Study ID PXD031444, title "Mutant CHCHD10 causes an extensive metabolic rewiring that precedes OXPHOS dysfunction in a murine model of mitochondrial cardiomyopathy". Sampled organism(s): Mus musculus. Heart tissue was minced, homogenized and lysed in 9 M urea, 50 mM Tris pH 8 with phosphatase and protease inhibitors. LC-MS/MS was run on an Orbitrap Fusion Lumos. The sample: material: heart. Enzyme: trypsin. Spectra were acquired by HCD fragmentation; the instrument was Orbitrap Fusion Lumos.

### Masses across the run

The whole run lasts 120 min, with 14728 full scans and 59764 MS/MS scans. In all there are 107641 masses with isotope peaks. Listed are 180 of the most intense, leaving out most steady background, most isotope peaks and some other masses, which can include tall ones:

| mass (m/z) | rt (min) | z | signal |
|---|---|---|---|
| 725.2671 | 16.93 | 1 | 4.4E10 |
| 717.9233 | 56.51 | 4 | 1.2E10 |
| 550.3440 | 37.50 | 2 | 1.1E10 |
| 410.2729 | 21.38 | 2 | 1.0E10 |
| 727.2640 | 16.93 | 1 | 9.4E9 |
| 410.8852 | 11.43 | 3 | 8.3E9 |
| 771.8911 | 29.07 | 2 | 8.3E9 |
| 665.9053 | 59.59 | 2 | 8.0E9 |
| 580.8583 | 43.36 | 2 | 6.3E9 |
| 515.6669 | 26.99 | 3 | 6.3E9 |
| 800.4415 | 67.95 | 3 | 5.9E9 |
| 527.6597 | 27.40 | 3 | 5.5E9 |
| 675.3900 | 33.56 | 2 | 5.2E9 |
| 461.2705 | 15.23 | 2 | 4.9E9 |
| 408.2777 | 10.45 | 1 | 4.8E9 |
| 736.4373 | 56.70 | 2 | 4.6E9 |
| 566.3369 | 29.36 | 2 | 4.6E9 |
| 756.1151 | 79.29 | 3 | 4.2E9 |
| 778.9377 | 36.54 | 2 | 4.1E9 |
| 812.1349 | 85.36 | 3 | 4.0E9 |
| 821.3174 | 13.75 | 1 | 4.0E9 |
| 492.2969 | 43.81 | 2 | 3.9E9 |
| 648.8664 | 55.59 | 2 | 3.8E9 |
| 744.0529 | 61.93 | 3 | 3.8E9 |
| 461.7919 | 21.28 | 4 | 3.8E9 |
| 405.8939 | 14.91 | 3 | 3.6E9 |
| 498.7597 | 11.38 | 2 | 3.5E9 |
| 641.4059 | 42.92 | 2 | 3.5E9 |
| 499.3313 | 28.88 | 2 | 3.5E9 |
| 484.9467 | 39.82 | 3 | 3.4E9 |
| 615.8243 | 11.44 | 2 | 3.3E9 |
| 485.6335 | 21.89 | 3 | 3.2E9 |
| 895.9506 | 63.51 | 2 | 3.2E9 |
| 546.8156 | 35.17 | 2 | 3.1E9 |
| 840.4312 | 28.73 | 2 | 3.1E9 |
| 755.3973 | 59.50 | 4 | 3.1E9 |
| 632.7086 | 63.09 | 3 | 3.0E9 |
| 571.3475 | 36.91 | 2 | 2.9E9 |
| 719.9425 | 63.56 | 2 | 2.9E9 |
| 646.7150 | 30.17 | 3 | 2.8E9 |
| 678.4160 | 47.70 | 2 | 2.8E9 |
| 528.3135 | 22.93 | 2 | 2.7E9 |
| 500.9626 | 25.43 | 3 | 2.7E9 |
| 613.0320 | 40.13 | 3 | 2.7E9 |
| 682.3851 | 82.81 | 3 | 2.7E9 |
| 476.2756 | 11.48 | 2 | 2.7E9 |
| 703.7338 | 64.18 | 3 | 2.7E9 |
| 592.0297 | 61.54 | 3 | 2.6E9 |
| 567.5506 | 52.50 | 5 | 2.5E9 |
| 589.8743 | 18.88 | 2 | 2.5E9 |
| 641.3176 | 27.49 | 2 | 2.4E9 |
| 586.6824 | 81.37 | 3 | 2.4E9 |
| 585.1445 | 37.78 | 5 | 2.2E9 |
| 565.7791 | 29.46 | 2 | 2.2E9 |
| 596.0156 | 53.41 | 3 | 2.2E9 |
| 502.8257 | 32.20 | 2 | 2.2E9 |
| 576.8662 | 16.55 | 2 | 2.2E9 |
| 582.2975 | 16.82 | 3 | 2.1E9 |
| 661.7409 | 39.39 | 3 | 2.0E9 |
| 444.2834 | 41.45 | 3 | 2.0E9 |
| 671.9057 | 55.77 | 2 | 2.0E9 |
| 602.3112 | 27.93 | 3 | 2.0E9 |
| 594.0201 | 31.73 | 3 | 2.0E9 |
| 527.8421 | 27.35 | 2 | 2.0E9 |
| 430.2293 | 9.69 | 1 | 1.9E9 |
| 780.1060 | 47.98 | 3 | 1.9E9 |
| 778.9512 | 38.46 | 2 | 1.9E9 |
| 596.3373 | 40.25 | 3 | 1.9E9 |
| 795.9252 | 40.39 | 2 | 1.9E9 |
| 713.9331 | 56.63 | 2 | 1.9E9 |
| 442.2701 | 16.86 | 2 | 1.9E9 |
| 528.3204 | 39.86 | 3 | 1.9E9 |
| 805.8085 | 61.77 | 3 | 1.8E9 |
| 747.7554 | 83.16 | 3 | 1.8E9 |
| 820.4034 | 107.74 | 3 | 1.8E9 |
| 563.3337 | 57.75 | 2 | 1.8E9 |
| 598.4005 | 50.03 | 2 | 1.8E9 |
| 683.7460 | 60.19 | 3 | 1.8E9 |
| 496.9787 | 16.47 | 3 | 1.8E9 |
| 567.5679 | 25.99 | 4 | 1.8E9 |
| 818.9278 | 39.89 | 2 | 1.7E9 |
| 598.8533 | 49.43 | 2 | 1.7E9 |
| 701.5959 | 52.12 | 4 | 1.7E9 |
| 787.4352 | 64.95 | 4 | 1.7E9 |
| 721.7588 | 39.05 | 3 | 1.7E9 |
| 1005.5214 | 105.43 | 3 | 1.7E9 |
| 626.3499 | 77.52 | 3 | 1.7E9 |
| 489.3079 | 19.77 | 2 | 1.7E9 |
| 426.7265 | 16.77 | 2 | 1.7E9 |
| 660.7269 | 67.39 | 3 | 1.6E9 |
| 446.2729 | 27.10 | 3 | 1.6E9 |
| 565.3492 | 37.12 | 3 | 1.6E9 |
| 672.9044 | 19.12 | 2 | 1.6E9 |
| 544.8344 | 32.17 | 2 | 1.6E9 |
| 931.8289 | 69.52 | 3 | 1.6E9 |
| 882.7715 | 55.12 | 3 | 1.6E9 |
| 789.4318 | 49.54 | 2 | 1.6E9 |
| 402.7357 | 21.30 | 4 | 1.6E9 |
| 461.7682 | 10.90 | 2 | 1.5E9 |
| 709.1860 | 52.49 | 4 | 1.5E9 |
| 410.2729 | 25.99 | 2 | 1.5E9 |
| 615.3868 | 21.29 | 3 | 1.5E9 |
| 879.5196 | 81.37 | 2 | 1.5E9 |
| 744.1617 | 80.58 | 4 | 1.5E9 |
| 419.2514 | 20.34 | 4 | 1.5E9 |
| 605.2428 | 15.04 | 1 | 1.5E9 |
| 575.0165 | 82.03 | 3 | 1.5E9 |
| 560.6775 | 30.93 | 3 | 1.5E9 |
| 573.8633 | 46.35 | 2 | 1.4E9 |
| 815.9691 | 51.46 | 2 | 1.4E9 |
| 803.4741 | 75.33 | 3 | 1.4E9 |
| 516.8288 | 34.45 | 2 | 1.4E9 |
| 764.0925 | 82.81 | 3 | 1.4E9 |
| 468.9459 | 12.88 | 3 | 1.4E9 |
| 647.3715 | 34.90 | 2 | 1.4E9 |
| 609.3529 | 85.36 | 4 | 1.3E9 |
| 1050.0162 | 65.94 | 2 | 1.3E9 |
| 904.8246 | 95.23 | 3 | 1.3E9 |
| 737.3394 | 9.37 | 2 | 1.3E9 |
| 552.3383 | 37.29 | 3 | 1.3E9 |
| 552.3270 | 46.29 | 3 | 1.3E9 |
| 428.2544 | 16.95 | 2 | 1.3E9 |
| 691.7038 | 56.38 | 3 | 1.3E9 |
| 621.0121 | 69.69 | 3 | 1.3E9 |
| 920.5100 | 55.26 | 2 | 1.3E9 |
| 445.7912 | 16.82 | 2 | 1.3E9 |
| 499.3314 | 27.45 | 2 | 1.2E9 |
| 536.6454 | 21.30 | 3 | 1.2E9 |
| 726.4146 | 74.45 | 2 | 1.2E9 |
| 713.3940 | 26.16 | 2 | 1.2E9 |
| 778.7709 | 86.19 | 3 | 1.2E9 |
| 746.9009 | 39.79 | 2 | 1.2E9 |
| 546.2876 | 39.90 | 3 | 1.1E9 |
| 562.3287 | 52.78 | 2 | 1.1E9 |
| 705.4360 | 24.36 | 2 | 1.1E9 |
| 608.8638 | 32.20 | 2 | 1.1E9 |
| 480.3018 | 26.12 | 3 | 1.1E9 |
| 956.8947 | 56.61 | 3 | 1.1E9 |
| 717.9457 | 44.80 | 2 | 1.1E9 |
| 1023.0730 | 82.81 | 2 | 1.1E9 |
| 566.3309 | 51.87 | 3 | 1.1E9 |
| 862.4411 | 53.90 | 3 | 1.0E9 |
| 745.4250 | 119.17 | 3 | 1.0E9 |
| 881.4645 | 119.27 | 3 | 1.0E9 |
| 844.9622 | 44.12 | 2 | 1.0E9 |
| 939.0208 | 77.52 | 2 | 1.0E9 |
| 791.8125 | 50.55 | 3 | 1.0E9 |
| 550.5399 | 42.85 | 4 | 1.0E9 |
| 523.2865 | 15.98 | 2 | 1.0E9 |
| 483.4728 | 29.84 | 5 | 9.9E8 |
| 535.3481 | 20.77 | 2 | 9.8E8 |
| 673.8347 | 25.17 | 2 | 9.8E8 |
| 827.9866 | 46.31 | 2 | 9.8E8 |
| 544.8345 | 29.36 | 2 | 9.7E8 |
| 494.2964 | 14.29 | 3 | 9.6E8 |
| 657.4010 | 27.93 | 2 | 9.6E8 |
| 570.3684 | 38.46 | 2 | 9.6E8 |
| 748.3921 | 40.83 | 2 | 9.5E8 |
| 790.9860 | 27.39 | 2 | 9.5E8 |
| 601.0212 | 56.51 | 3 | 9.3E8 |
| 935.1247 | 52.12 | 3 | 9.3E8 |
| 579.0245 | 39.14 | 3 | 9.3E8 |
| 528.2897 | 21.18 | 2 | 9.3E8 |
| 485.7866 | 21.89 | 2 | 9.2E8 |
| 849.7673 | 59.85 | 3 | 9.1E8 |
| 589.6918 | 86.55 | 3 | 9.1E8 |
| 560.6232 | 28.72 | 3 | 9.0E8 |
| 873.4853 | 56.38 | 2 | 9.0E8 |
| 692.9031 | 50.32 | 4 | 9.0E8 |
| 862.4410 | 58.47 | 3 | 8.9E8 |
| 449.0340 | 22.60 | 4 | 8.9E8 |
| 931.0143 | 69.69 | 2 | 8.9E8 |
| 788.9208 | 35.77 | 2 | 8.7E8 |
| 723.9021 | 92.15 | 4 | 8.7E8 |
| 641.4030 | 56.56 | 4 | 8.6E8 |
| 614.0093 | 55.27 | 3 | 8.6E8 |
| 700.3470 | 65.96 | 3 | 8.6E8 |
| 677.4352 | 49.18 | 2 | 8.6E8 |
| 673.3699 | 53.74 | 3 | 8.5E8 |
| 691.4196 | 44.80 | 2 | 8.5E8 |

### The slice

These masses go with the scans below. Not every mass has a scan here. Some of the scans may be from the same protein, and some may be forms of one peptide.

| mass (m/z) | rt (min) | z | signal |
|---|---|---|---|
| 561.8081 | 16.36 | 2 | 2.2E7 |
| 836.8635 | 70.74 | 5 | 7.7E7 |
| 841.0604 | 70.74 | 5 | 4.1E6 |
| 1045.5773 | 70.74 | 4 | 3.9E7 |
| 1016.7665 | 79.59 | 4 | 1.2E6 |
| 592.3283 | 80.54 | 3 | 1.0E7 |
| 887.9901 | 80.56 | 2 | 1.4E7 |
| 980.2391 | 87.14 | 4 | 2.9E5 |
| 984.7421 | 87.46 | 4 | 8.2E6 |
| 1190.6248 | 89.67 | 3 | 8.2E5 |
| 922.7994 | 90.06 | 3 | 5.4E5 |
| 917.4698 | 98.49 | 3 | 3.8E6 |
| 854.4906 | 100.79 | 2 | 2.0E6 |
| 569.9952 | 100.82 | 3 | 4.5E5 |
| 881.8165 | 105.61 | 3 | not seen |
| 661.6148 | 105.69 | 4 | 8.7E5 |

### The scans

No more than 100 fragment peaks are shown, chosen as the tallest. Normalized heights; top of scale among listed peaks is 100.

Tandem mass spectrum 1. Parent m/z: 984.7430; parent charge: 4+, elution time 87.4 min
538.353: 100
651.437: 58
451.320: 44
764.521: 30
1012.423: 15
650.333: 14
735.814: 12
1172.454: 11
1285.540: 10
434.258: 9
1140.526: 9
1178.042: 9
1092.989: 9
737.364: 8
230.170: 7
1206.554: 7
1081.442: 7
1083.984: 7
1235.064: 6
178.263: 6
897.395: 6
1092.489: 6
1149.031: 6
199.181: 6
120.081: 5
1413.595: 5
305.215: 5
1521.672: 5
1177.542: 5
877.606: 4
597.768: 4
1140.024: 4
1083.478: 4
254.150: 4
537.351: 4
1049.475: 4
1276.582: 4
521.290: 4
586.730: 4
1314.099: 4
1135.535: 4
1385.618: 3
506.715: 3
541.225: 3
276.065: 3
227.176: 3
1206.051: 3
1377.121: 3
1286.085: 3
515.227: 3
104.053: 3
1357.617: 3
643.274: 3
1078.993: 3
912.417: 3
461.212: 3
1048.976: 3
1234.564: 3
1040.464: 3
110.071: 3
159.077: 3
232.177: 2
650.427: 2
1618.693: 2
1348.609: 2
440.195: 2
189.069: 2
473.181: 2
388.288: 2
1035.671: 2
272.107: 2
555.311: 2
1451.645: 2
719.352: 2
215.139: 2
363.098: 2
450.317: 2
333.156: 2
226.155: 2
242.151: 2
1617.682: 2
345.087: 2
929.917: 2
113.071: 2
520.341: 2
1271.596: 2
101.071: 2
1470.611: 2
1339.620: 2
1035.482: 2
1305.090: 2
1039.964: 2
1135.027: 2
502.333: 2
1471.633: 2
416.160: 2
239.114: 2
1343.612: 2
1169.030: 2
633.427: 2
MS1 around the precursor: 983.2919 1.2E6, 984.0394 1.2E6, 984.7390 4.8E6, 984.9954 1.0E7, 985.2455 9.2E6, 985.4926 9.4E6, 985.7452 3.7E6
Possible peptides:
1. [TMTpro]-ESESC[Carbamidomethyl]DC[Carbamidomethyl]LQGFQLTHSLGGGTGSGMGTLLISK[TMTpro] - confident, 99%
From: Tubulin beta-2A chain (Tubb2a, Q7TMM9) (or a close relative)
Fragment assignments:
* 101.071 = imm(Q)
* 104.053 = imm(M)
* 110.071 = imm(H)
* 120.081 = imm(F)
* 159.077 = int. GT
* 189.069 = int. GM
* 199.181 = int. LL-CO
* 215.139 = int. LT
* 227.176 = int. LL
* 239.114 = int. TH
* 242.151 = int. LQ
* 276.065 = int. C[Carbamidomethyl]D
* 305.215 = cleaved tag
* 333.156 = int. QGF
* 345.087 = int. SC[Carbamidomethyl]D-H2O
* 363.098 = int. SC[Carbamidomethyl]D
* 434.258 = b1+
* 451.320 = y1+
* 461.212 = int. QGFQ
* 520.341 = y2-H2O+
* 521.290 = b2+
* 538.353 = y2+
* 633.427 = y3-H2O+
* 650.333 = b3+
* 651.437 = y3+
* 719.352 = b4-H2O+
* 737.364 = b4+
* 764.521 = y4+
* 877.606 = y5+
* 897.395 = b5+
* 1012.423 = b6+
* 1035.671 = y7+
* 1039.964 = b15-H2O++
* 1040.464 = b15-NH3++
* 1048.976 = b15++
* 1049.475 = b15++ 13C
* 1083.478 = b16-H2O++
* 1083.984 = b16-NH3++
* 1092.489 = b16++
* 1092.989 = b16++ 13C
* 1140.024 = b17-H2O++
* 1140.526 = b17-NH3++
* 1149.031 = b17++
* 1169.030 = b18-NH3++
* 1172.454 = b7+
* 1177.542 = b18++
* 1178.042 = b18++ 13C
* 1206.051 = b19++
* 1206.554 = b19++ 13C
* 1234.564 = b20++
* 1235.064 = b20++ 13C
* 1276.582 = b21-NH3++
* 1285.540 = b8+
* 1305.090 = b22-NH3++
* 1348.609 = b23-NH3++
* 1377.121 = b24-NH3++
* 1385.618 = b24++
* 1413.595 = b9+
* 1470.611 = b10+
* 1521.672 = b27-NH3++
* 1617.682 = b11+
* 1618.693 = b11+ 13C

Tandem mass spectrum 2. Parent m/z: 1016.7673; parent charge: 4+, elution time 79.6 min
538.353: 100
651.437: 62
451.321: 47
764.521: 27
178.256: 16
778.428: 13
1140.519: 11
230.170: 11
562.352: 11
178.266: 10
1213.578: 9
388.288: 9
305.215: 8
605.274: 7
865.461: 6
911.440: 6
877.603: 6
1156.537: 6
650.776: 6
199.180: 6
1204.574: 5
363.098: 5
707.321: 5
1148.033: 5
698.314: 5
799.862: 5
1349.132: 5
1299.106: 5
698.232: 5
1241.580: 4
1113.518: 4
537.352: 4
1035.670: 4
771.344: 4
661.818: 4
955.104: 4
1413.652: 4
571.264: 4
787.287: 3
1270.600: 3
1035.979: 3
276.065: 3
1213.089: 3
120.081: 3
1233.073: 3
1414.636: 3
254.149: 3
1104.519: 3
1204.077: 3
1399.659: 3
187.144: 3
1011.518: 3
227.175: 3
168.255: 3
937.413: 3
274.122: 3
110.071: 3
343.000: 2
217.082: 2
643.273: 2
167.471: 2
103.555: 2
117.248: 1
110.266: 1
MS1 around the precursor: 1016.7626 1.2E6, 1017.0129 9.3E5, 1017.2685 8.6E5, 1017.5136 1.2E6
Against scan 1, the neutral mass is about 128.10 Da heavier. Shared peaks include that scan's y1+, y2+, y3+, y4+, y5+ and y7+. Moved by the same mass, divided by the ion's charge: that scan's b1+ to 562.352 (b2+ here), b3+ to 778.428 (b4+ here), b4+ to 865.461 (b5+ here), b6+ to 1140.519 (b7+ here), b16++ to 1156.537 (b17++ here).
Possible peptides:
1. K[TMTpro]ESESC[Carbamidomethyl]DC[Carbamidomethyl]LQGFQLTHSLGGGTGSGMGTLLISK[TMTpro] - likely, 65%
2. [TMTpro]-KESESC[Carbamidomethyl]DC[Carbamidomethyl]LQGFQLTHSLGGGTGSGMGTLLISK[TMTpro] - unlikely, 35%
Positional isomers that this scan does not fully resolve.
From: Tubulin beta-2A chain (Tubb2a, Q7TMM9) (or a close relative)
Fragment assignments, taking the likeliest candidate:
* 110.071 = imm(H)
* 120.081 = imm(F)
* 199.180 = int. LL-CO
* 217.082 = int. ES
* 227.175 = int. LL
* 274.122 = int. C[Carbamidomethyl]L
* 276.065 = int. C[Carbamidomethyl]D
* 305.215 = cleaved tag
* 363.098 = int. SC[Carbamidomethyl]D
* 451.321 = y1+
* 538.353 = y2+
* 562.352 = b2+
* 650.776 = b8++
* 651.437 = y3+
* 698.314 = b9-H2O++
* 707.321 = b9++
* 764.521 = y4+
* 771.344 = b10++
* 778.428 = b4+
* 799.862 = b11++
* 865.461 = b5+
* 877.603 = y5+
* 1035.670 = y7+
* 1035.979 = b15-NH3++
* 1140.519 = b7+
* 1148.033 = b17-NH3++
* 1156.537 = b17++
* 1204.077 = b18-H2O++
* 1204.574 = b18-NH3++
* 1213.089 = b18++
* 1233.073 = b19-NH3++
* 1241.580 = b19++
* 1349.132 = b22++

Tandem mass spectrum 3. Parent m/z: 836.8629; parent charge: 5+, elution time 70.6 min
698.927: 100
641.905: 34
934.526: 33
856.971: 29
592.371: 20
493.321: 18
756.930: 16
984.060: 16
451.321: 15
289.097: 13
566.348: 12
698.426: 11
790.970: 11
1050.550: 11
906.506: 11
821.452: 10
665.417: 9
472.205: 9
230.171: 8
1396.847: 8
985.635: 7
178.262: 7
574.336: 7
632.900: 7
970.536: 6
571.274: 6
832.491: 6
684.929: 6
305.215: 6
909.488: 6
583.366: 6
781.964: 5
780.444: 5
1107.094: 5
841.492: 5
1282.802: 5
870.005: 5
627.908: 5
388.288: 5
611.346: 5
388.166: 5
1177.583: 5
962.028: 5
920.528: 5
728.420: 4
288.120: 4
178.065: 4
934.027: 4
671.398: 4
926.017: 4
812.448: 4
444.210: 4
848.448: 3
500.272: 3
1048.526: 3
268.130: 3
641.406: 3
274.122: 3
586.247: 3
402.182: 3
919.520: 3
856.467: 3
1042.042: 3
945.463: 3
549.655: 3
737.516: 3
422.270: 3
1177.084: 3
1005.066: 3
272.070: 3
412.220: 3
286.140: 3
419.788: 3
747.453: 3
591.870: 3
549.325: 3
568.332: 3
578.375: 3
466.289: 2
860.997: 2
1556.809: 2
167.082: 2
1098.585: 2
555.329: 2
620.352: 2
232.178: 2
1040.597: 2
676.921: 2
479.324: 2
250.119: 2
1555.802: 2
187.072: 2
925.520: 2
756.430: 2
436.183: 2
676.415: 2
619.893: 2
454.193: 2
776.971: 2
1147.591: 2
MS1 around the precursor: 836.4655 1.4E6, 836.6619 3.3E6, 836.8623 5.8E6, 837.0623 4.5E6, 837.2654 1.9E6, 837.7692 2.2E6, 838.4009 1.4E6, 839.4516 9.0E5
Possible peptides:
1. [TMTpro]-K[TMTpro]TFPTVNPSTGEVIC[Carbamidomethyl]QVAEGNK[TMTpro]EDVDK[TMTpro] as its M+1 isotope - confident, 99%
From: Aldehyde dehydrogenase, mitochondrial (Aldh2, P47738)
Fragment assignments:
* 187.072 = int. GE
* 268.130 = int. PST-H2O
* 274.122 = int. IC[Carbamidomethyl]
* 286.140 = int. PST
* 288.120 = int. TGE
* 289.097 = int. C[Carbamidomethyl]Q
* 305.215 = cleaved tag
* 388.166 = int. C[Carbamidomethyl]QV
* 402.182 = int. IC[Carbamidomethyl]Q
* 412.220 = int. PTVN
* 419.788 = b2++
* 451.321 = y1+
* 472.205 = int. PSTGE
* 493.321 = b3++
* 549.325 = y2-NH3+
* 566.348 = y2+
* 571.274 = int. PSTGEV
* 583.366 = b5-H2O++
* 592.371 = b5++
* 632.900 = b6-H2O++
* 641.905 = b6++
* 665.417 = y3+
* 671.398 = y6++
* 698.927 = b7++
* 728.420 = y7++
* 737.516 = b1+
* 747.453 = b8++
* 756.930 = y8++
* 780.444 = y4+
* 781.964 = b9-H2O++
* 790.970 = b9++
* 812.448 = y9-H2O++
* 821.452 = y9++
* 832.491 = b10-H2O++
* 841.492 = b10++
* 856.971 = y10++
* 860.997 = b11-H2O++
* 870.005 = b11++
* 906.506 = y11++
* 909.488 = y5+
* 925.520 = b12-H2O++
* 926.017 = b12-NH3++
* 934.526 = b12++
* 962.028 = y12-NH3++
* 970.536 = y12++
* 984.060 = b13++
* 985.635 = b3+
* 1040.597 = b14++
* 1042.042 = y13-NH3++
* 1050.550 = y13++
* 1098.585 = y14-NH3++
* 1107.094 = y14++
* 1282.802 = b6+
* 1396.847 = b7+

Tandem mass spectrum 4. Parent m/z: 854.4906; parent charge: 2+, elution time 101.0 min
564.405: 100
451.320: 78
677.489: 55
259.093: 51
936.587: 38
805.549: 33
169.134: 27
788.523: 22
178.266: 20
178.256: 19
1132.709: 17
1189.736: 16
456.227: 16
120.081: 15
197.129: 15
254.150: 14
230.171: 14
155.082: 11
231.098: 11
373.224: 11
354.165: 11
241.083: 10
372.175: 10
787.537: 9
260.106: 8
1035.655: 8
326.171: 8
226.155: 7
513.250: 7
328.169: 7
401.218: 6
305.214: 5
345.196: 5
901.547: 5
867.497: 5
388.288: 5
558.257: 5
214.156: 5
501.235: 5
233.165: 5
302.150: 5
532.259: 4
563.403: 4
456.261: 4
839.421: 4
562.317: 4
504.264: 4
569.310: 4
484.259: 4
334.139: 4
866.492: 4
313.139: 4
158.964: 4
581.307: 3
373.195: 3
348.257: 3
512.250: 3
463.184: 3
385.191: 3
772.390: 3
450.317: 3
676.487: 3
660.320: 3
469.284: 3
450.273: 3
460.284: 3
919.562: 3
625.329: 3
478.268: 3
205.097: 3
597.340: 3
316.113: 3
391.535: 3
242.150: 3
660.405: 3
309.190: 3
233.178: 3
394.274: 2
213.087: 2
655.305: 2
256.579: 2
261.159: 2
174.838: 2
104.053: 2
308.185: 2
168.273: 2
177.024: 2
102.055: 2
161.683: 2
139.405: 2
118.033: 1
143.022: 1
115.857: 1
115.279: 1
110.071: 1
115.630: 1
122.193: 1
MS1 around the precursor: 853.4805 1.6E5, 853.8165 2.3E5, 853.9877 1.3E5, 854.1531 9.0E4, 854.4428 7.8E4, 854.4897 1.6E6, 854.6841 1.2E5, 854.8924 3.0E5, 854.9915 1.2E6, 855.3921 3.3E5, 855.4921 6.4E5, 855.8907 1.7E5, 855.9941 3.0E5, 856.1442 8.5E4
Possible peptides:
1. EEIFGPVMQILK[TMTpro] - confident, 99%
From: Aldehyde dehydrogenase, mitochondrial (Aldh2, P47738)
Fragment assignments:
* 102.055 = a1+
* 104.053 = imm(M)
* 120.081 = imm(F)
* 155.082 = int. GP
* 169.134 = int. PV-CO
* 197.129 = int. PV
* 205.097 = int. FG
* 214.156 = int. QI-CO
* 231.098 = a2+
* 233.165 = int. IF-CO
* 241.083 = b2-H2O+
* 242.150 = int. QI
* 254.150 = int. GPV
* 259.093 = b2+
* 260.106 = int. MQ
* 261.159 = int. IF
* 302.150 = int. FGP
* 305.214 = cleaved tag
* 328.169 = int. PVM
* 354.165 = b3-H2O+
* 372.175 = b3+
* 385.191 = int. GPVM
* 401.218 = int. FGPV
* 451.320 = y1+
* 456.227 = int. PVMQ
* 501.235 = b4-H2O+
* 558.257 = b5-H2O+
* 564.405 = y2+
* 569.310 = int. PVMQI
* 655.305 = b6-H2O+
* 677.489 = y3+
* 772.390 = b7+
* 787.537 = y4-H2O+
* 788.523 = y4-NH3+
* 805.549 = y4+
* 919.562 = y5-NH3+
* 936.587 = y5+
* 1035.655 = y6+
* 1132.709 = y7+
* 1189.736 = y8+

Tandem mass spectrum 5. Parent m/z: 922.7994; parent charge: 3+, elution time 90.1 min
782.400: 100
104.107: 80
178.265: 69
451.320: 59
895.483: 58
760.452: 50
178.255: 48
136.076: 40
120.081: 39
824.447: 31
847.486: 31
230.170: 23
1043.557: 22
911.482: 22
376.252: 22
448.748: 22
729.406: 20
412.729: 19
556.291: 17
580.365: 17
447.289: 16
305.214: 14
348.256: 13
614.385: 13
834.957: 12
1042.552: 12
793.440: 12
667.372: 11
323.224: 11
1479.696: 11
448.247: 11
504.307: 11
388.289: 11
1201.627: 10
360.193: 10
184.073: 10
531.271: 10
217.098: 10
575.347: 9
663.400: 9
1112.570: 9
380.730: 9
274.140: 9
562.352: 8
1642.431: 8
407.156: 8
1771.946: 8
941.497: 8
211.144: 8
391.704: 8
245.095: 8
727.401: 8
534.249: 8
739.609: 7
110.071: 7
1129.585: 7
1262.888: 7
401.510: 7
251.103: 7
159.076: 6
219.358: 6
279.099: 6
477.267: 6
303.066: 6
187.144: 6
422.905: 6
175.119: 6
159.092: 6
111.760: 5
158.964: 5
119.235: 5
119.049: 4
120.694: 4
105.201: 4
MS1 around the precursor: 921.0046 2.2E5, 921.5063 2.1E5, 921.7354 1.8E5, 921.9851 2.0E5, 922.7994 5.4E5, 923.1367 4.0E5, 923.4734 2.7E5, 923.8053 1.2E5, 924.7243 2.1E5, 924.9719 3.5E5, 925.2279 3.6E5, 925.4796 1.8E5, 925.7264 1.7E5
Possible peptides:
1. [TMTpro]-AAGYDLFSAYDYTISPM[Oxidation]EK[TMTpro] - confident, 99%
From: Deoxyuridine 5'-triphosphate nucleotidohydrolase (Dut, Q9CQ43)
Fragment assignments:
* 120.081 = imm(F)
* 136.076 = imm(Y)
* 305.214 = cleaved tag
* 348.256 = a1+
* 376.252 = b1+
* 380.730 = y4-CH4SO++
* 407.156 = int. AGYD
* 412.729 = y4++
* 447.289 = b2+
* 451.320 = y1+
* 504.307 = b3+
* 562.352 = y2-H2O+
* 580.365 = y2+
* 663.400 = y3-CH4SO+
* 667.372 = b4+
* 727.401 = y3+
* 760.452 = y4-CH4SO+
* 782.400 = b5+
* 824.447 = y4+
* 847.486 = y5-CH4SO+
* 895.483 = b6+
* 911.482 = y5+
* 1042.552 = b7+
* 1129.585 = b8+

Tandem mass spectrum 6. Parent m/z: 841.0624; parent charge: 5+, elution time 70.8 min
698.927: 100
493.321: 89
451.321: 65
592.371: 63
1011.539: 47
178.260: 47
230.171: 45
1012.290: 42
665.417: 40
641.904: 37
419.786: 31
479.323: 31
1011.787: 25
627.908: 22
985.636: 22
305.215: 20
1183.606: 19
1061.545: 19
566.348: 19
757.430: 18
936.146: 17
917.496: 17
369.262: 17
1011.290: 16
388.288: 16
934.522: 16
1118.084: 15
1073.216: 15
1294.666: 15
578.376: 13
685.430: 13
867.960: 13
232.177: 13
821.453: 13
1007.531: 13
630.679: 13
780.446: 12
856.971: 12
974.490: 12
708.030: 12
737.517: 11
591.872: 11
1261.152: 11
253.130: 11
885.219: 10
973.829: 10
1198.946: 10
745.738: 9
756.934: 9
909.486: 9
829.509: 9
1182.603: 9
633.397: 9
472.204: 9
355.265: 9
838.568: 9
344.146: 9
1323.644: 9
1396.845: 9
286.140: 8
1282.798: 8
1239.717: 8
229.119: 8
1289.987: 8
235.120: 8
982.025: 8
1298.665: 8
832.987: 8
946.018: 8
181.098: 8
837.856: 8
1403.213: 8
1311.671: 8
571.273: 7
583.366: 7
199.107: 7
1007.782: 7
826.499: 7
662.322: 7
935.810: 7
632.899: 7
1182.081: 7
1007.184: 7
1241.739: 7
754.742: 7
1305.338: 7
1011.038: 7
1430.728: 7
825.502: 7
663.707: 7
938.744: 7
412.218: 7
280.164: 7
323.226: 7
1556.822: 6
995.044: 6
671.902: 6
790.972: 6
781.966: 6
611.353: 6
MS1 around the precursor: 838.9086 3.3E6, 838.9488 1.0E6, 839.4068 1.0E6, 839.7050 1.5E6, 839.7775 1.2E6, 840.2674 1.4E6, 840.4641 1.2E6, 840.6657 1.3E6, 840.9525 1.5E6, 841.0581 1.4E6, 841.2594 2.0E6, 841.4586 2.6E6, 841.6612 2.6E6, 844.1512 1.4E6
Possible peptides: unassigned

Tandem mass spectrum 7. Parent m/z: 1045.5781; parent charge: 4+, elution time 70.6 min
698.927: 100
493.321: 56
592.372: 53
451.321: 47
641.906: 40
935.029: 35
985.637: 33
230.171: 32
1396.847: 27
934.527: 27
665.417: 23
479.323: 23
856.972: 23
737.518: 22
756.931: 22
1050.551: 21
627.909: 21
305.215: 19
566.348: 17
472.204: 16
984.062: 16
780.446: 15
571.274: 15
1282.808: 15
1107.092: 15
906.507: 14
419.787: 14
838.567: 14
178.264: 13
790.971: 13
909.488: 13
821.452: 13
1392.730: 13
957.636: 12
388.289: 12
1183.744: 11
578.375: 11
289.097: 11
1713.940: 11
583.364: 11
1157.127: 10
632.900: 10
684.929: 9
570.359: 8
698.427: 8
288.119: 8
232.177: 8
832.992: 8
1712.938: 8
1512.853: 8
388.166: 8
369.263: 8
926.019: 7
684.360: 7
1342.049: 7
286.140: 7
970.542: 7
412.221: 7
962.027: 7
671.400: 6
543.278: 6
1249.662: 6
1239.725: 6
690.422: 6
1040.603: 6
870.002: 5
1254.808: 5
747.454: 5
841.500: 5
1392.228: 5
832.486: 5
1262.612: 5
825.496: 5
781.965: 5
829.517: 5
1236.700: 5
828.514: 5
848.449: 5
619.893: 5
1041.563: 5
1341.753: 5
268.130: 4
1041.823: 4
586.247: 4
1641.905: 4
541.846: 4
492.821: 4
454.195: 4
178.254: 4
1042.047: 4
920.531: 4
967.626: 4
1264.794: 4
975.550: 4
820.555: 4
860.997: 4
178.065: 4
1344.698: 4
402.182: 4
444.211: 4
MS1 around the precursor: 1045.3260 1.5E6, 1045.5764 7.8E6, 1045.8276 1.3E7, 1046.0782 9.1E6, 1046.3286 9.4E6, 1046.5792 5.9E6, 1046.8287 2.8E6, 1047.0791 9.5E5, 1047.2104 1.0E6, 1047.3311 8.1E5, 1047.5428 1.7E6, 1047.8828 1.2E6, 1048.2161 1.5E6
Possible peptides:
1. [TMTpro]-K[TMTpro]TFPTVNPSTGEVIC[Carbamidomethyl]QVAEGNK[TMTpro]EDVDK[TMTpro] - confident, 99%
From: Aldehyde dehydrogenase, mitochondrial (Aldh2, P47738)
Fragment assignments:
* 268.130 = int. PST-H2O
* 286.140 = int. PST
* 288.119 = int. TGE
* 289.097 = int. C[Carbamidomethyl]Q
* 305.215 = cleaved tag
* 369.263 = b1++
* 388.166 = int. C[Carbamidomethyl]QV
* 402.182 = int. IC[Carbamidomethyl]Q
* 412.221 = int. PTVN
* 419.787 = b2++
* 451.321 = y1+
* 472.204 = int. PSTGE
* 493.321 = b3++
* 541.846 = b4++
* 566.348 = y2+
* 571.274 = int. PSTGEV
* 583.364 = b5-H2O++
* 592.372 = b5++
* 632.900 = b6-H2O++
* 641.906 = b6++
* 665.417 = y3+
* 671.400 = y6++
* 698.927 = b7++
* 737.518 = b1+
* 747.454 = b8++
* 756.931 = y8++
* 780.446 = y4+
* 781.965 = b9-H2O++
* 790.971 = b9++
* 820.555 = b2-H2O+
* 821.452 = y9++
* 832.486 = b10-H2O++
* 832.992 = b10-H2O++ 13C
* 838.567 = b2+
* 841.500 = b10++
* 856.972 = y10++
* 860.997 = b11-H2O++
* 870.002 = b11++
* 906.507 = y11++
* 909.488 = y5+
* 926.019 = b12-NH3++
* 934.527 = b12++
* 935.029 = b12++ 13C
* 957.636 = a3+
* 962.027 = y12-NH3++
* 967.626 = b3-H2O+
* 970.542 = y12++
* 975.550 = b13-NH3++
* 984.062 = b13++
* 985.637 = b3+
* 1040.603 = b14++
* 1042.047 = y13-NH3++
* 1050.551 = y13++
* 1107.092 = y14++
* 1183.744 = b5+
* 1249.662 = y17++
* 1254.808 = a6+
* 1264.794 = b6-H2O+
* 1282.808 = b6+
* 1392.228 = y20++
* 1392.730 = y20++ 13C
* 1396.847 = b7+
* 1512.853 = y8+
* 1641.905 = y9+
* 1712.938 = y10+
* 1713.940 = y10+ 13C

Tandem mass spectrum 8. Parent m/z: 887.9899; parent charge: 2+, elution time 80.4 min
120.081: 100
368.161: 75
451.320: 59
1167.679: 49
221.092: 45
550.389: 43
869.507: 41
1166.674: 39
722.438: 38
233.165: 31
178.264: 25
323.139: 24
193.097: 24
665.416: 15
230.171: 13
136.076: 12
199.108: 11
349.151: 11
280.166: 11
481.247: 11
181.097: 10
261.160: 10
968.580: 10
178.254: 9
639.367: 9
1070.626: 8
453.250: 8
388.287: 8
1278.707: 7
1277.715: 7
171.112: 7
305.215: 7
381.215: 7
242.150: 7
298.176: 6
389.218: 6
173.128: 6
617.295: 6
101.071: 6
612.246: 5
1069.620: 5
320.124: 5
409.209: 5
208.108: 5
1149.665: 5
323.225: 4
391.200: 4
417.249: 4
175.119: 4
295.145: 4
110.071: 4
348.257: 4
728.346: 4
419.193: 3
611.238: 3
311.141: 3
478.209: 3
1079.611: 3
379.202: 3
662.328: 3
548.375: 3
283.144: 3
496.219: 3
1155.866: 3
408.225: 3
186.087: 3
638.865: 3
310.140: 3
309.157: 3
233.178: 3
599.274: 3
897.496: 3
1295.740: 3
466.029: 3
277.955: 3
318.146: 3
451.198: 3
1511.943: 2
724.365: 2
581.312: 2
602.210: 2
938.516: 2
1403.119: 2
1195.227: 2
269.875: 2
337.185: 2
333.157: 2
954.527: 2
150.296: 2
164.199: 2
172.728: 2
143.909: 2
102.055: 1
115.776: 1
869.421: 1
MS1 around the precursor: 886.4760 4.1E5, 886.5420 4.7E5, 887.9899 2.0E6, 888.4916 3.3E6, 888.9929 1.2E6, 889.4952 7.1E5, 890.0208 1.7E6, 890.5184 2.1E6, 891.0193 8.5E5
Possible peptides:
1. GYFIQPTVFGDVK[TMTpro] - confident, 99%
From: Aldehyde dehydrogenase, mitochondrial (Aldh2, P47738)
Fragment assignments:
* 101.071 = imm(Q)
* 120.081 = imm(F)
* 136.076 = imm(Y)
* 171.112 = int. PT-CO
* 181.097 = int. PT-H2O
* 193.097 = a2+
* 199.108 = int. PT
* 221.092 = b2+
* 233.165 = int. FI-CO
* 242.150 = int. IQ
* 261.160 = int. FI
* 280.166 = int. PTV-H2O
* 283.144 = int. YF-CO
* 298.176 = int. PTV
* 305.215 = cleaved tag
* 311.141 = int. YF
* 320.124 = int. FGD
* 368.161 = b3+
* 389.218 = int. FIQ
* 419.193 = int. VFGD
* 451.320 = y1+
* 453.250 = a4+
* 481.247 = b4+
* 550.389 = y2+
* 617.295 = int. PTVFGD
* 638.865 = y9-H2O++
* 665.416 = y3+
* 722.438 = y4+
* 869.507 = y5+
* 968.580 = y6+
* 1069.620 = y7+
* 1166.674 = y8+
* 1167.679 = y8+ 13C
* 1277.715 = y9-NH3+

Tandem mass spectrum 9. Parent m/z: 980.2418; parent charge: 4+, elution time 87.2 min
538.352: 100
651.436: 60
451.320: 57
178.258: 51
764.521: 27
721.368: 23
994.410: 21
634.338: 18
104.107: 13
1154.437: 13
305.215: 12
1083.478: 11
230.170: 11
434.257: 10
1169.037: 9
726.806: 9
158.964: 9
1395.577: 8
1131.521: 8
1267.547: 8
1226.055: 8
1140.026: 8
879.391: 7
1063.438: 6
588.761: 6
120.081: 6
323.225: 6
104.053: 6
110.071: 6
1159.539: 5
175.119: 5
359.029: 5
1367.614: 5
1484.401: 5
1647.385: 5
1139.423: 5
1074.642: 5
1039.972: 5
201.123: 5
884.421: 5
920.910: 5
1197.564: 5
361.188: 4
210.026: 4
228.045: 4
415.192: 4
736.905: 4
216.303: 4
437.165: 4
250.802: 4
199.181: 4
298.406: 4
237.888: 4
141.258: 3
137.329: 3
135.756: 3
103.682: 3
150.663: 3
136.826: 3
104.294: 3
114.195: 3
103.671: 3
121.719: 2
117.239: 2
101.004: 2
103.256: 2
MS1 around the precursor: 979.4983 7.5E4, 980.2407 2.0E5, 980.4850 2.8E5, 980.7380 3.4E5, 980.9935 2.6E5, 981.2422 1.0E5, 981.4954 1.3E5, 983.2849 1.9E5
Possible peptides:
1. [TMTpro]-ESESC[Carbamidomethyl]D[Dehydrated]C[Carbamidomethyl]LQGFQLTHSLGGGTGSGMGTLLISK[TMTpro] - unlikely, 10%
2. [TMTpro]-ES[Dehydrated]ESC[Carbamidomethyl]DC[Carbamidomethyl]LQGFQLTHSLGGGTGSGMGTLLISK[TMTpro] - unlikely, 10%
3. [TMTpro]-ESES[Dehydrated]C[Carbamidomethyl]DC[Carbamidomethyl]LQGFQLTHSLGGGTGSGMGTLLISK[TMTpro] - unlikely, 10%
4. [TMTpro]-ESE[Dehydrated]SC[Carbamidomethyl]DC[Carbamidomethyl]LQGFQLTHSLGGGTGSGMGTLLISK[TMTpro] - unlikely, 10%
Positional isomers that this scan does not fully resolve.
From: Tubulin beta-2A chain (Tubb2a, Q7TMM9) (or a close relative), if the peptide is right
Fragment assignments, taking the likeliest candidate:
* 104.053 = imm(M)
* 110.071 = imm(H)
* 120.081 = imm(F)
* 201.123 = int. SL
* 305.215 = cleaved tag
* 434.257 = b1+
* 451.320 = y1+
* 538.352 = y2+
* 651.436 = y3+
* 764.521 = y4+
* 879.391 = b5-H2O+
* 994.410 = b6+
* 1039.972 = b15++
* 1083.478 = b16++
* 1140.026 = b17++
* 1154.437 = b7+
* 1159.539 = b18-H2O++
* 1367.614 = b24-H2O++
* 1395.577 = b9+

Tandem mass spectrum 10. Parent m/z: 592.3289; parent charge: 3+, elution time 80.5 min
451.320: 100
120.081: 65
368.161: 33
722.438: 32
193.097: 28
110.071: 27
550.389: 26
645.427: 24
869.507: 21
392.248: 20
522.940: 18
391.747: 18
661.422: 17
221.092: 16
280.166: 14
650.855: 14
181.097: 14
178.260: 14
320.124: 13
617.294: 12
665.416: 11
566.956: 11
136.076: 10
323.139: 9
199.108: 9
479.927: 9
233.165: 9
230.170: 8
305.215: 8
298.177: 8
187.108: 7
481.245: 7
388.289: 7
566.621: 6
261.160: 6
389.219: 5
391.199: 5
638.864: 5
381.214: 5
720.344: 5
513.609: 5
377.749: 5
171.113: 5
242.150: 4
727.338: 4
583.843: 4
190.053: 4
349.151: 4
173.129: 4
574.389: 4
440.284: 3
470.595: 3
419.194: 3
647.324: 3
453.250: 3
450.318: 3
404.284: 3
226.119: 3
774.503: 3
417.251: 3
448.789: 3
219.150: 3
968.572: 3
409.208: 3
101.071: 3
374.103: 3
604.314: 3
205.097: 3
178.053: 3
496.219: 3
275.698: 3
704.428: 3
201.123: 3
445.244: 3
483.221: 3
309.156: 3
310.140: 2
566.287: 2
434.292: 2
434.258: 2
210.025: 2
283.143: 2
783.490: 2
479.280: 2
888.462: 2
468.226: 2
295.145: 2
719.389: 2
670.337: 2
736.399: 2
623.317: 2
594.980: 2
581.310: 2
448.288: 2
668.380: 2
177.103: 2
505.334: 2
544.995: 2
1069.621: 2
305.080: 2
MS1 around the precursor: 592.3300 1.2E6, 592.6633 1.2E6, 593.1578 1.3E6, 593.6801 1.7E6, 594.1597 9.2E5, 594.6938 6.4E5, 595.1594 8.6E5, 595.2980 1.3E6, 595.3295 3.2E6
Same neutral mass as scan 8, in a different charge state and at about the same time. Shared peaks include scan 8's b4+, y1+, y2+, y3+, y4+, y5+, y6+ and y7+.
Possible peptides:
1. GYFIQPTVFGDVK[TMTpro] - confident, 99%
From: Aldehyde dehydrogenase, mitochondrial (Aldh2, P47738)
Fragment assignments:
* 101.071 = imm(Q)
* 120.081 = imm(F)
* 136.076 = imm(Y)
* 171.113 = int. PT-CO
* 173.129 = int. TV-CO
* 177.103 = int. FG-CO
* 181.097 = int. PT-H2O
* 193.097 = a2+
* 199.108 = int. PT
* 201.123 = int. TV
* 205.097 = int. FG
* 221.092 = b2+
* 226.119 = int. QP
* 233.165 = int. FI-CO
* 242.150 = int. IQ
* 261.160 = int. FI
* 275.698 = y2++
* 280.166 = int. PTV-H2O
* 298.177 = int. PTV
* 305.215 = cleaved tag
* 320.124 = int. FGD
* 368.161 = b3+
* 389.219 = int. FIQ
* 419.194 = int. VFGD
* 434.292 = y1-NH3+
* 445.244 = int. PTVF
* 451.320 = y1+
* 453.250 = a4+
* 481.245 = b4+
* 550.389 = y2+
* 583.843 = y8++
* 617.294 = int. PTVFGD
* 638.864 = y9-H2O++
* 665.416 = y3+
* 704.428 = y4-H2O+
* 722.438 = y4+
* 869.507 = y5+
* 888.462 = b8-H2O+
* 968.572 = y6+
* 1069.621 = y7+

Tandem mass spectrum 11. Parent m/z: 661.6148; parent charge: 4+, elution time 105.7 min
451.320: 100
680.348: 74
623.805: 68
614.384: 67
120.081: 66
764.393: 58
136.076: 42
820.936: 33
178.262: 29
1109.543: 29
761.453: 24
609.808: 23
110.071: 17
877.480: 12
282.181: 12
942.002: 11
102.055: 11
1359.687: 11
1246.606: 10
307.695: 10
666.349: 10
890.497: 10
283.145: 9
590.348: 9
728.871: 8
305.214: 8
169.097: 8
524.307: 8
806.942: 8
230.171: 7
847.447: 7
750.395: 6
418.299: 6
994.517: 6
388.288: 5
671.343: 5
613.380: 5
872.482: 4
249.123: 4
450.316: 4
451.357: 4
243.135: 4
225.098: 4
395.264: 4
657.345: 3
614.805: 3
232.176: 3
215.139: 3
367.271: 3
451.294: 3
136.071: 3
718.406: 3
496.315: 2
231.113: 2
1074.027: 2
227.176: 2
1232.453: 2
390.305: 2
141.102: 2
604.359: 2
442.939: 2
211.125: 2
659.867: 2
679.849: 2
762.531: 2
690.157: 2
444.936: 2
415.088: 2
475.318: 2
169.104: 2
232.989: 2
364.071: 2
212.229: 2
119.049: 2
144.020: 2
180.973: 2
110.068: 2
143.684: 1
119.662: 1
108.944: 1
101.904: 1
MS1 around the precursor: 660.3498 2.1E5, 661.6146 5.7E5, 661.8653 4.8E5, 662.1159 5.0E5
Possible peptides:
1. [TMTpro]-IGDQEFDHLPALLEFYK[TMTpro] - confident, 99%
From: Crk-like protein (Crkl, P47941)
Fragment assignments:
* 102.055 = imm(E)
* 110.071 = imm(H)
* 120.081 = imm(F)
* 136.076 = imm(Y)
* 141.102 = int. PA-CO
* 169.097 = int. PA
* 215.139 = int. LE-CO
* 227.176 = int. LL
* 243.135 = int. LE
* 282.181 = int. LPA
* 305.214 = cleaved tag
* 307.695 = y2++
* 390.305 = a1+
* 395.264 = int. LPAL
* 418.299 = b1+
* 451.320 = y1+
* 475.318 = b2+
* 524.307 = int. PALLE
* 590.348 = b3+
* 614.384 = y2+
* 614.805 = b8-H2O++
* 623.805 = b8++
* 671.343 = b9-H2O++
* 680.348 = b9++
* 718.406 = b4+
* 728.871 = b10++
* 761.453 = y3+
* 764.393 = b11++
* 820.936 = b12++
* 847.447 = b5+
* 872.482 = y4-H2O+
* 877.480 = b13++
* 890.497 = y4+
* 942.002 = b14++
* 994.517 = b6+
* 1109.543 = b7+
* 1246.606 = b8+
* 1359.687 = b9+

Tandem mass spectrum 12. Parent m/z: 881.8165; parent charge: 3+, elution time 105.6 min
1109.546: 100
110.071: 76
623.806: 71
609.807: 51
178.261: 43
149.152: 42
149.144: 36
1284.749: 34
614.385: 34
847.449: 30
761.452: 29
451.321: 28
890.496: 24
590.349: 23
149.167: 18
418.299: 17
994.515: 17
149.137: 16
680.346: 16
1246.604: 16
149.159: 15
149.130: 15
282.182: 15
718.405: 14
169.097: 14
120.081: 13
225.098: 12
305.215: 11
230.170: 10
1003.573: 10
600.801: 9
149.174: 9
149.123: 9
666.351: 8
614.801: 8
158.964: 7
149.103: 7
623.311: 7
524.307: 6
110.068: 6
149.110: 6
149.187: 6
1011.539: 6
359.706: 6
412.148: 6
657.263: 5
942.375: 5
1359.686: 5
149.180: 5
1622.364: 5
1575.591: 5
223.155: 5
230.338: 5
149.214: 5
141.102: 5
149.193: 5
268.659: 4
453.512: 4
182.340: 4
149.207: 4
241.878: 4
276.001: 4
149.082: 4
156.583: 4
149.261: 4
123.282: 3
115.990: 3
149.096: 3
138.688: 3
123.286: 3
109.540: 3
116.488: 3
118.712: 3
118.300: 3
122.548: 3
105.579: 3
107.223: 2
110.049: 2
The same neutral mass as scan 11, at another charge and at about the same time. Shared peaks include that scan's b8+, b8++, b9+, b9++, y1+, y2+, y3+ and y4+.
Possible peptides:
1. [TMTpro]-IGDQEFDHLPALLEFYK[TMTpro] - confident, 99%
From: Crk-like protein (Crkl, P47941)
Fragment assignments:
* 110.071 = imm(H)
* 120.081 = imm(F)
* 141.102 = int. PA-CO
* 169.097 = int. PA
* 282.182 = int. LPA
* 305.215 = cleaved tag
* 418.299 = b1+
* 451.321 = y1+
* 524.307 = int. PALLE
* 590.349 = b3+
* 614.385 = y2+
* 614.801 = b8-H2O++
* 623.806 = b8++
* 680.346 = b9++
* 718.405 = b4+
* 761.452 = y3+
* 847.449 = b5+
* 890.496 = y4+
* 994.515 = b6+
* 1003.573 = y5+
* 1109.546 = b7+
* 1246.604 = b8+
* 1284.749 = y8+
* 1359.686 = b9+

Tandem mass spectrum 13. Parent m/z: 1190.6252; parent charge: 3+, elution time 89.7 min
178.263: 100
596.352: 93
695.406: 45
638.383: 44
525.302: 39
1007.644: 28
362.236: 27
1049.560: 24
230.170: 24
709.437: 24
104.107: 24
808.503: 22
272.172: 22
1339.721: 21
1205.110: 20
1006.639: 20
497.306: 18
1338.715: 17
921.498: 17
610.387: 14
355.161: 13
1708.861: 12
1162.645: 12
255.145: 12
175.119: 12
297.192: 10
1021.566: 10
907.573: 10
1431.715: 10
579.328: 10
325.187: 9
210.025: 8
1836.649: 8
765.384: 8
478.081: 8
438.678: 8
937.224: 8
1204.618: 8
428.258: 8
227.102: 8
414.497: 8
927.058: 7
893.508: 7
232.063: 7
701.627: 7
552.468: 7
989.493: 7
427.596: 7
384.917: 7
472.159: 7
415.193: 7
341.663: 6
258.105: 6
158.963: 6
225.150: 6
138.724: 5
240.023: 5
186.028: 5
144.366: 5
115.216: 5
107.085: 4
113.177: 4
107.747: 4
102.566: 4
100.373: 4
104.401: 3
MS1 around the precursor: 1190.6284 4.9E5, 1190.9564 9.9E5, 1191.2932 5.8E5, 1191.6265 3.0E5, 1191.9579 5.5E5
Possible peptides: no reliable match

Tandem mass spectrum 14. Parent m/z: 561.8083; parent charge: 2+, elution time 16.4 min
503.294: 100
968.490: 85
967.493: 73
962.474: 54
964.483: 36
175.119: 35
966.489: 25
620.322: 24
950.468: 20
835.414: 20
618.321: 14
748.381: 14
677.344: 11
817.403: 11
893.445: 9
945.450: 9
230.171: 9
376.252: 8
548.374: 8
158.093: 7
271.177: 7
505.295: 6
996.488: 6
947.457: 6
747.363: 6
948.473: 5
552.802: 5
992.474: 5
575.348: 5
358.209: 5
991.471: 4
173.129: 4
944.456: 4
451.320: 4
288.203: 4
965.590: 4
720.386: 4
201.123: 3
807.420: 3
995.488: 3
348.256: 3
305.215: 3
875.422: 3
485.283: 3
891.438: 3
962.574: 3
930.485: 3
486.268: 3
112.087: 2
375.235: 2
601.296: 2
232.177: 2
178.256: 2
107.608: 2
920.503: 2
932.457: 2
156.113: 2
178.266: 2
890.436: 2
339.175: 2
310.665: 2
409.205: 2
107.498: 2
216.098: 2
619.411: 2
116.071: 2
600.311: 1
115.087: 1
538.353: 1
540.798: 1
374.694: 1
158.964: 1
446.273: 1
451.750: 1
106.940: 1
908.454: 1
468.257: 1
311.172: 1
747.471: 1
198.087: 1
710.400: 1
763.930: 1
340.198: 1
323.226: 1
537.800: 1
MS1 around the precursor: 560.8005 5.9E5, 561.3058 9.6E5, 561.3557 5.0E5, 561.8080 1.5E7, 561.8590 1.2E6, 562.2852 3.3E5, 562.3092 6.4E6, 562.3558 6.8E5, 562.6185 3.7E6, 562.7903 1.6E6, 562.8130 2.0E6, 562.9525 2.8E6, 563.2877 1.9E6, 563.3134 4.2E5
Possible peptides:
1. [TMTpro]-AEDGASLR - confident, 99%
From: Deoxyuridine 5'-triphosphate nucleotidohydrolase (Dut, Q9CQ43)
Fragment assignments:
* 112.087 = imm(R-NH3)
* 158.093 = y1-NH3+
* 175.119 = y1+
* 198.087 = int. GAS-H2O
* 216.098 = int. GAS
* 271.177 = y2-NH3+
* 288.203 = y2+
* 305.215 = cleaved tag
* 348.256 = a1+
* 358.209 = y3-NH3+
* 375.235 = y3+
* 376.252 = b1+
* 446.273 = y4+
* 485.283 = y5-H2O+
* 486.268 = y5-NH3+
* 503.294 = y5+
* 505.295 = b2+
* 552.802 = precursor-H2O++
* 600.311 = y6-H2O+
* 601.296 = y6-NH3+
* 618.321 = y6+
* 620.322 = b3+
* 677.344 = b4+
* 720.386 = a5+
* 747.363 = y7+
* 748.381 = b5+
* 807.420 = a6+
* 817.403 = b6-H2O+
* 835.414 = b6+
* 930.485 = b7-H2O+

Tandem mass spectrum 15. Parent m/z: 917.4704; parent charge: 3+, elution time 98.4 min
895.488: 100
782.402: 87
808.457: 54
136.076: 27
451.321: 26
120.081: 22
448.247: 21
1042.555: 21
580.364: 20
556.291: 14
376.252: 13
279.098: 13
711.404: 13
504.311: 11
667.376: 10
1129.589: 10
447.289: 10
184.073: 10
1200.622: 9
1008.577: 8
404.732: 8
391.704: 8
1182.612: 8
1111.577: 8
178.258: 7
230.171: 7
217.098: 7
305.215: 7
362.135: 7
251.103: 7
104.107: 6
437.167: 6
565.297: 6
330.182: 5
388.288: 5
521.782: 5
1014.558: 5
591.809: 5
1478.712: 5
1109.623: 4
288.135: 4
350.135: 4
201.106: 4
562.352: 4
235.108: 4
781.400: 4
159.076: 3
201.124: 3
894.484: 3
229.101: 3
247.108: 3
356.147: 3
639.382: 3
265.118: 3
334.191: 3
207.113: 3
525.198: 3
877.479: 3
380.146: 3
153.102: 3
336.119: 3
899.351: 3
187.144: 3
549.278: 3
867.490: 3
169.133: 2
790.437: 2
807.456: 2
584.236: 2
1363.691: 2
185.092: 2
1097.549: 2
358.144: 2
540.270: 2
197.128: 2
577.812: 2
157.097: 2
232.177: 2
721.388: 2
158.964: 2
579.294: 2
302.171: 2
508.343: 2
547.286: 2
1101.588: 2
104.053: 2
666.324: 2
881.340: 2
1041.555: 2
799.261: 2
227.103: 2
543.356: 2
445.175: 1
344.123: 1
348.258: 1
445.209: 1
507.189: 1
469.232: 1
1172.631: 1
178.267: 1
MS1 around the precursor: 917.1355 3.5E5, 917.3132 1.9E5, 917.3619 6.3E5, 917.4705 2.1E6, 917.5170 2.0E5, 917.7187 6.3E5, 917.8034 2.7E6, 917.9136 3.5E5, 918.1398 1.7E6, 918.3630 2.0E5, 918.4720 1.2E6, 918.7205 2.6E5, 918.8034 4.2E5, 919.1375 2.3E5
Compared with scan 5, the neutral mass is about 15.99 Da lighter. Recurring here: that scan's b3+, b4+, b5+, b6+, b7+, b8+, y1+ and y2+. Moved by the same mass, divided by the ion's charge: scan 5's y3+ to 711.404, y4+ to 808.457, y4++ to 404.732.
Possible peptides:
1. [TMTpro]-AAGYDLFSAYDYTISPMEK[TMTpro] - confident, 99%
From: Deoxyuridine 5'-triphosphate nucleotidohydrolase (Dut, Q9CQ43)
Fragment assignments:
* 104.053 = imm(M)
* 120.081 = imm(F)
* 136.076 = imm(Y)
* 157.097 = int. SP-CO
* 159.076 = int. SA
* 185.092 = int. SP
* 201.106 = int. PM-CO
* 201.124 = int. IS
* 207.113 = int. FS-CO
* 217.098 = int. FS-H2O
* 229.101 = int. PM
* 235.108 = int. FS
* 247.108 = int. YT-H2O
* 251.103 = int. YD-CO
* 265.118 = int. YT
* 279.098 = int. YD
* 302.171 = int. TIS
* 305.215 = cleaved tag
* 336.119 = int. GYD
* 348.258 = a1+
* 350.135 = int. AYD
* 358.144 = int. PME
* 362.135 = int. DYT-H2O
* 376.252 = b1+
* 380.146 = int. DYT
* 404.732 = y4++
* 437.167 = int. SAYD
* 445.175 = int. SPME
* 447.289 = b2+
* 448.247 = y5++
* 451.321 = y1+
* 504.311 = b3+
* 562.352 = y2-H2O+
* 580.364 = y2+
* 639.382 = a4+
* 667.376 = b4+
* 711.404 = y3+
* 782.402 = b5+
* 808.457 = y4+
* 867.490 = a6+
* 877.479 = b6-H2O+
* 895.488 = b6+
* 1008.577 = y6+
* 1014.558 = a7+
* 1042.555 = b7+
* 1101.588 = a8+
* 1109.623 = y7+
* 1111.577 = b8-H2O+
* 1129.589 = b8+
* 1172.631 = a9+
* 1182.612 = b9-H2O+
* 1200.622 = b9+
* 1363.691 = b10+
* 1478.712 = b11+

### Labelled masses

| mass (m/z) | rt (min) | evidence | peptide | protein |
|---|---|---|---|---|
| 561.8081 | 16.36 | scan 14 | [TMTpro]-AEDGASLR | Dut |
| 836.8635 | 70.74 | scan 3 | [TMTpro]-K[TMTpro]TFPTVNPSTGEVIC[Carbamidomethyl]QVAEGNK[TMTpro]EDVDK[TMTpro] as its M+1 isotope | Aldh2 |
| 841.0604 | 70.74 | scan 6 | not assigned | - |
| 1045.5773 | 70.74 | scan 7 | [TMTpro]-K[TMTpro]TFPTVNPSTGEVIC[Carbamidomethyl]QVAEGNK[TMTpro]EDVDK[TMTpro] | Aldh2 |
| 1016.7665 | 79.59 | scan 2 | K[TMTpro]ESESC[Carbamidomethyl]DC[Carbamidomethyl]LQGFQLTHSLGGGTGSGMGTLLISK[TMTpro] (site uncertain) | Tubb2a (or a close relative) |
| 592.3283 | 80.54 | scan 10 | GYFIQPTVFGDVK[TMTpro] | Aldh2 |
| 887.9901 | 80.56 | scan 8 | GYFIQPTVFGDVK[TMTpro] | Aldh2 |
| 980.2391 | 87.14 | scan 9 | [TMTpro]-ESESC[Carbamidomethyl]D[Dehydrated]C[Carbamidomethyl]LQGFQLTHSLGGGTGSGMGTLLISK[TMTpro] (only a guess) | Tubb2a (or a close relative), if the peptide is right |
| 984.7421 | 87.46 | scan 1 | [TMTpro]-ESESC[Carbamidomethyl]DC[Carbamidomethyl]LQGFQLTHSLGGGTGSGMGTLLISK[TMTpro] | Tubb2a (or a close relative) |
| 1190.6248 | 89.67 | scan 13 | not assigned | - |
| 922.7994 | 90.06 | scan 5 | [TMTpro]-AAGYDLFSAYDYTISPM[Oxidation]EK[TMTpro] | Dut |
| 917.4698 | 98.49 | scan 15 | [TMTpro]-AAGYDLFSAYDYTISPMEK[TMTpro] | Dut |
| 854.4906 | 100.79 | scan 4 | EEIFGPVMQILK[TMTpro] | Aldh2 |
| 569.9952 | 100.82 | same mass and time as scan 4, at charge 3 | EEIFGPVMQILK[TMTpro] | Aldh2 |
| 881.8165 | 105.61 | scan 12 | [TMTpro]-IGDQEFDHLPALLEFYK[TMTpro] | Crkl |
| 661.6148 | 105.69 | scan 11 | [TMTpro]-IGDQEFDHLPALLEFYK[TMTpro] | Crkl |

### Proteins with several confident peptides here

- Scans 1 and 2: 2 peptides of Tubulin beta-2A chain (Tubb2a, Q7TMM9). These scans cover residues 122-154 of its 445 residues. Each could also come from a close relative. Scan 9 may belong here too.
- Scans 3, 4, 7, 8 and 10: 3 peptides of Aldehyde dehydrogenase, mitochondrial (Aldh2, P47738). These scans cover residues 54-80, 397-409 and 417-428 of its 519 residues.
- Scans 5, 14 and 15: 2 peptides of Deoxyuridine 5'-triphosphate nucleotidohydrolase (Dut, Q9CQ43). These scans cover residues 18-25 and 43-61 of its 162 residues.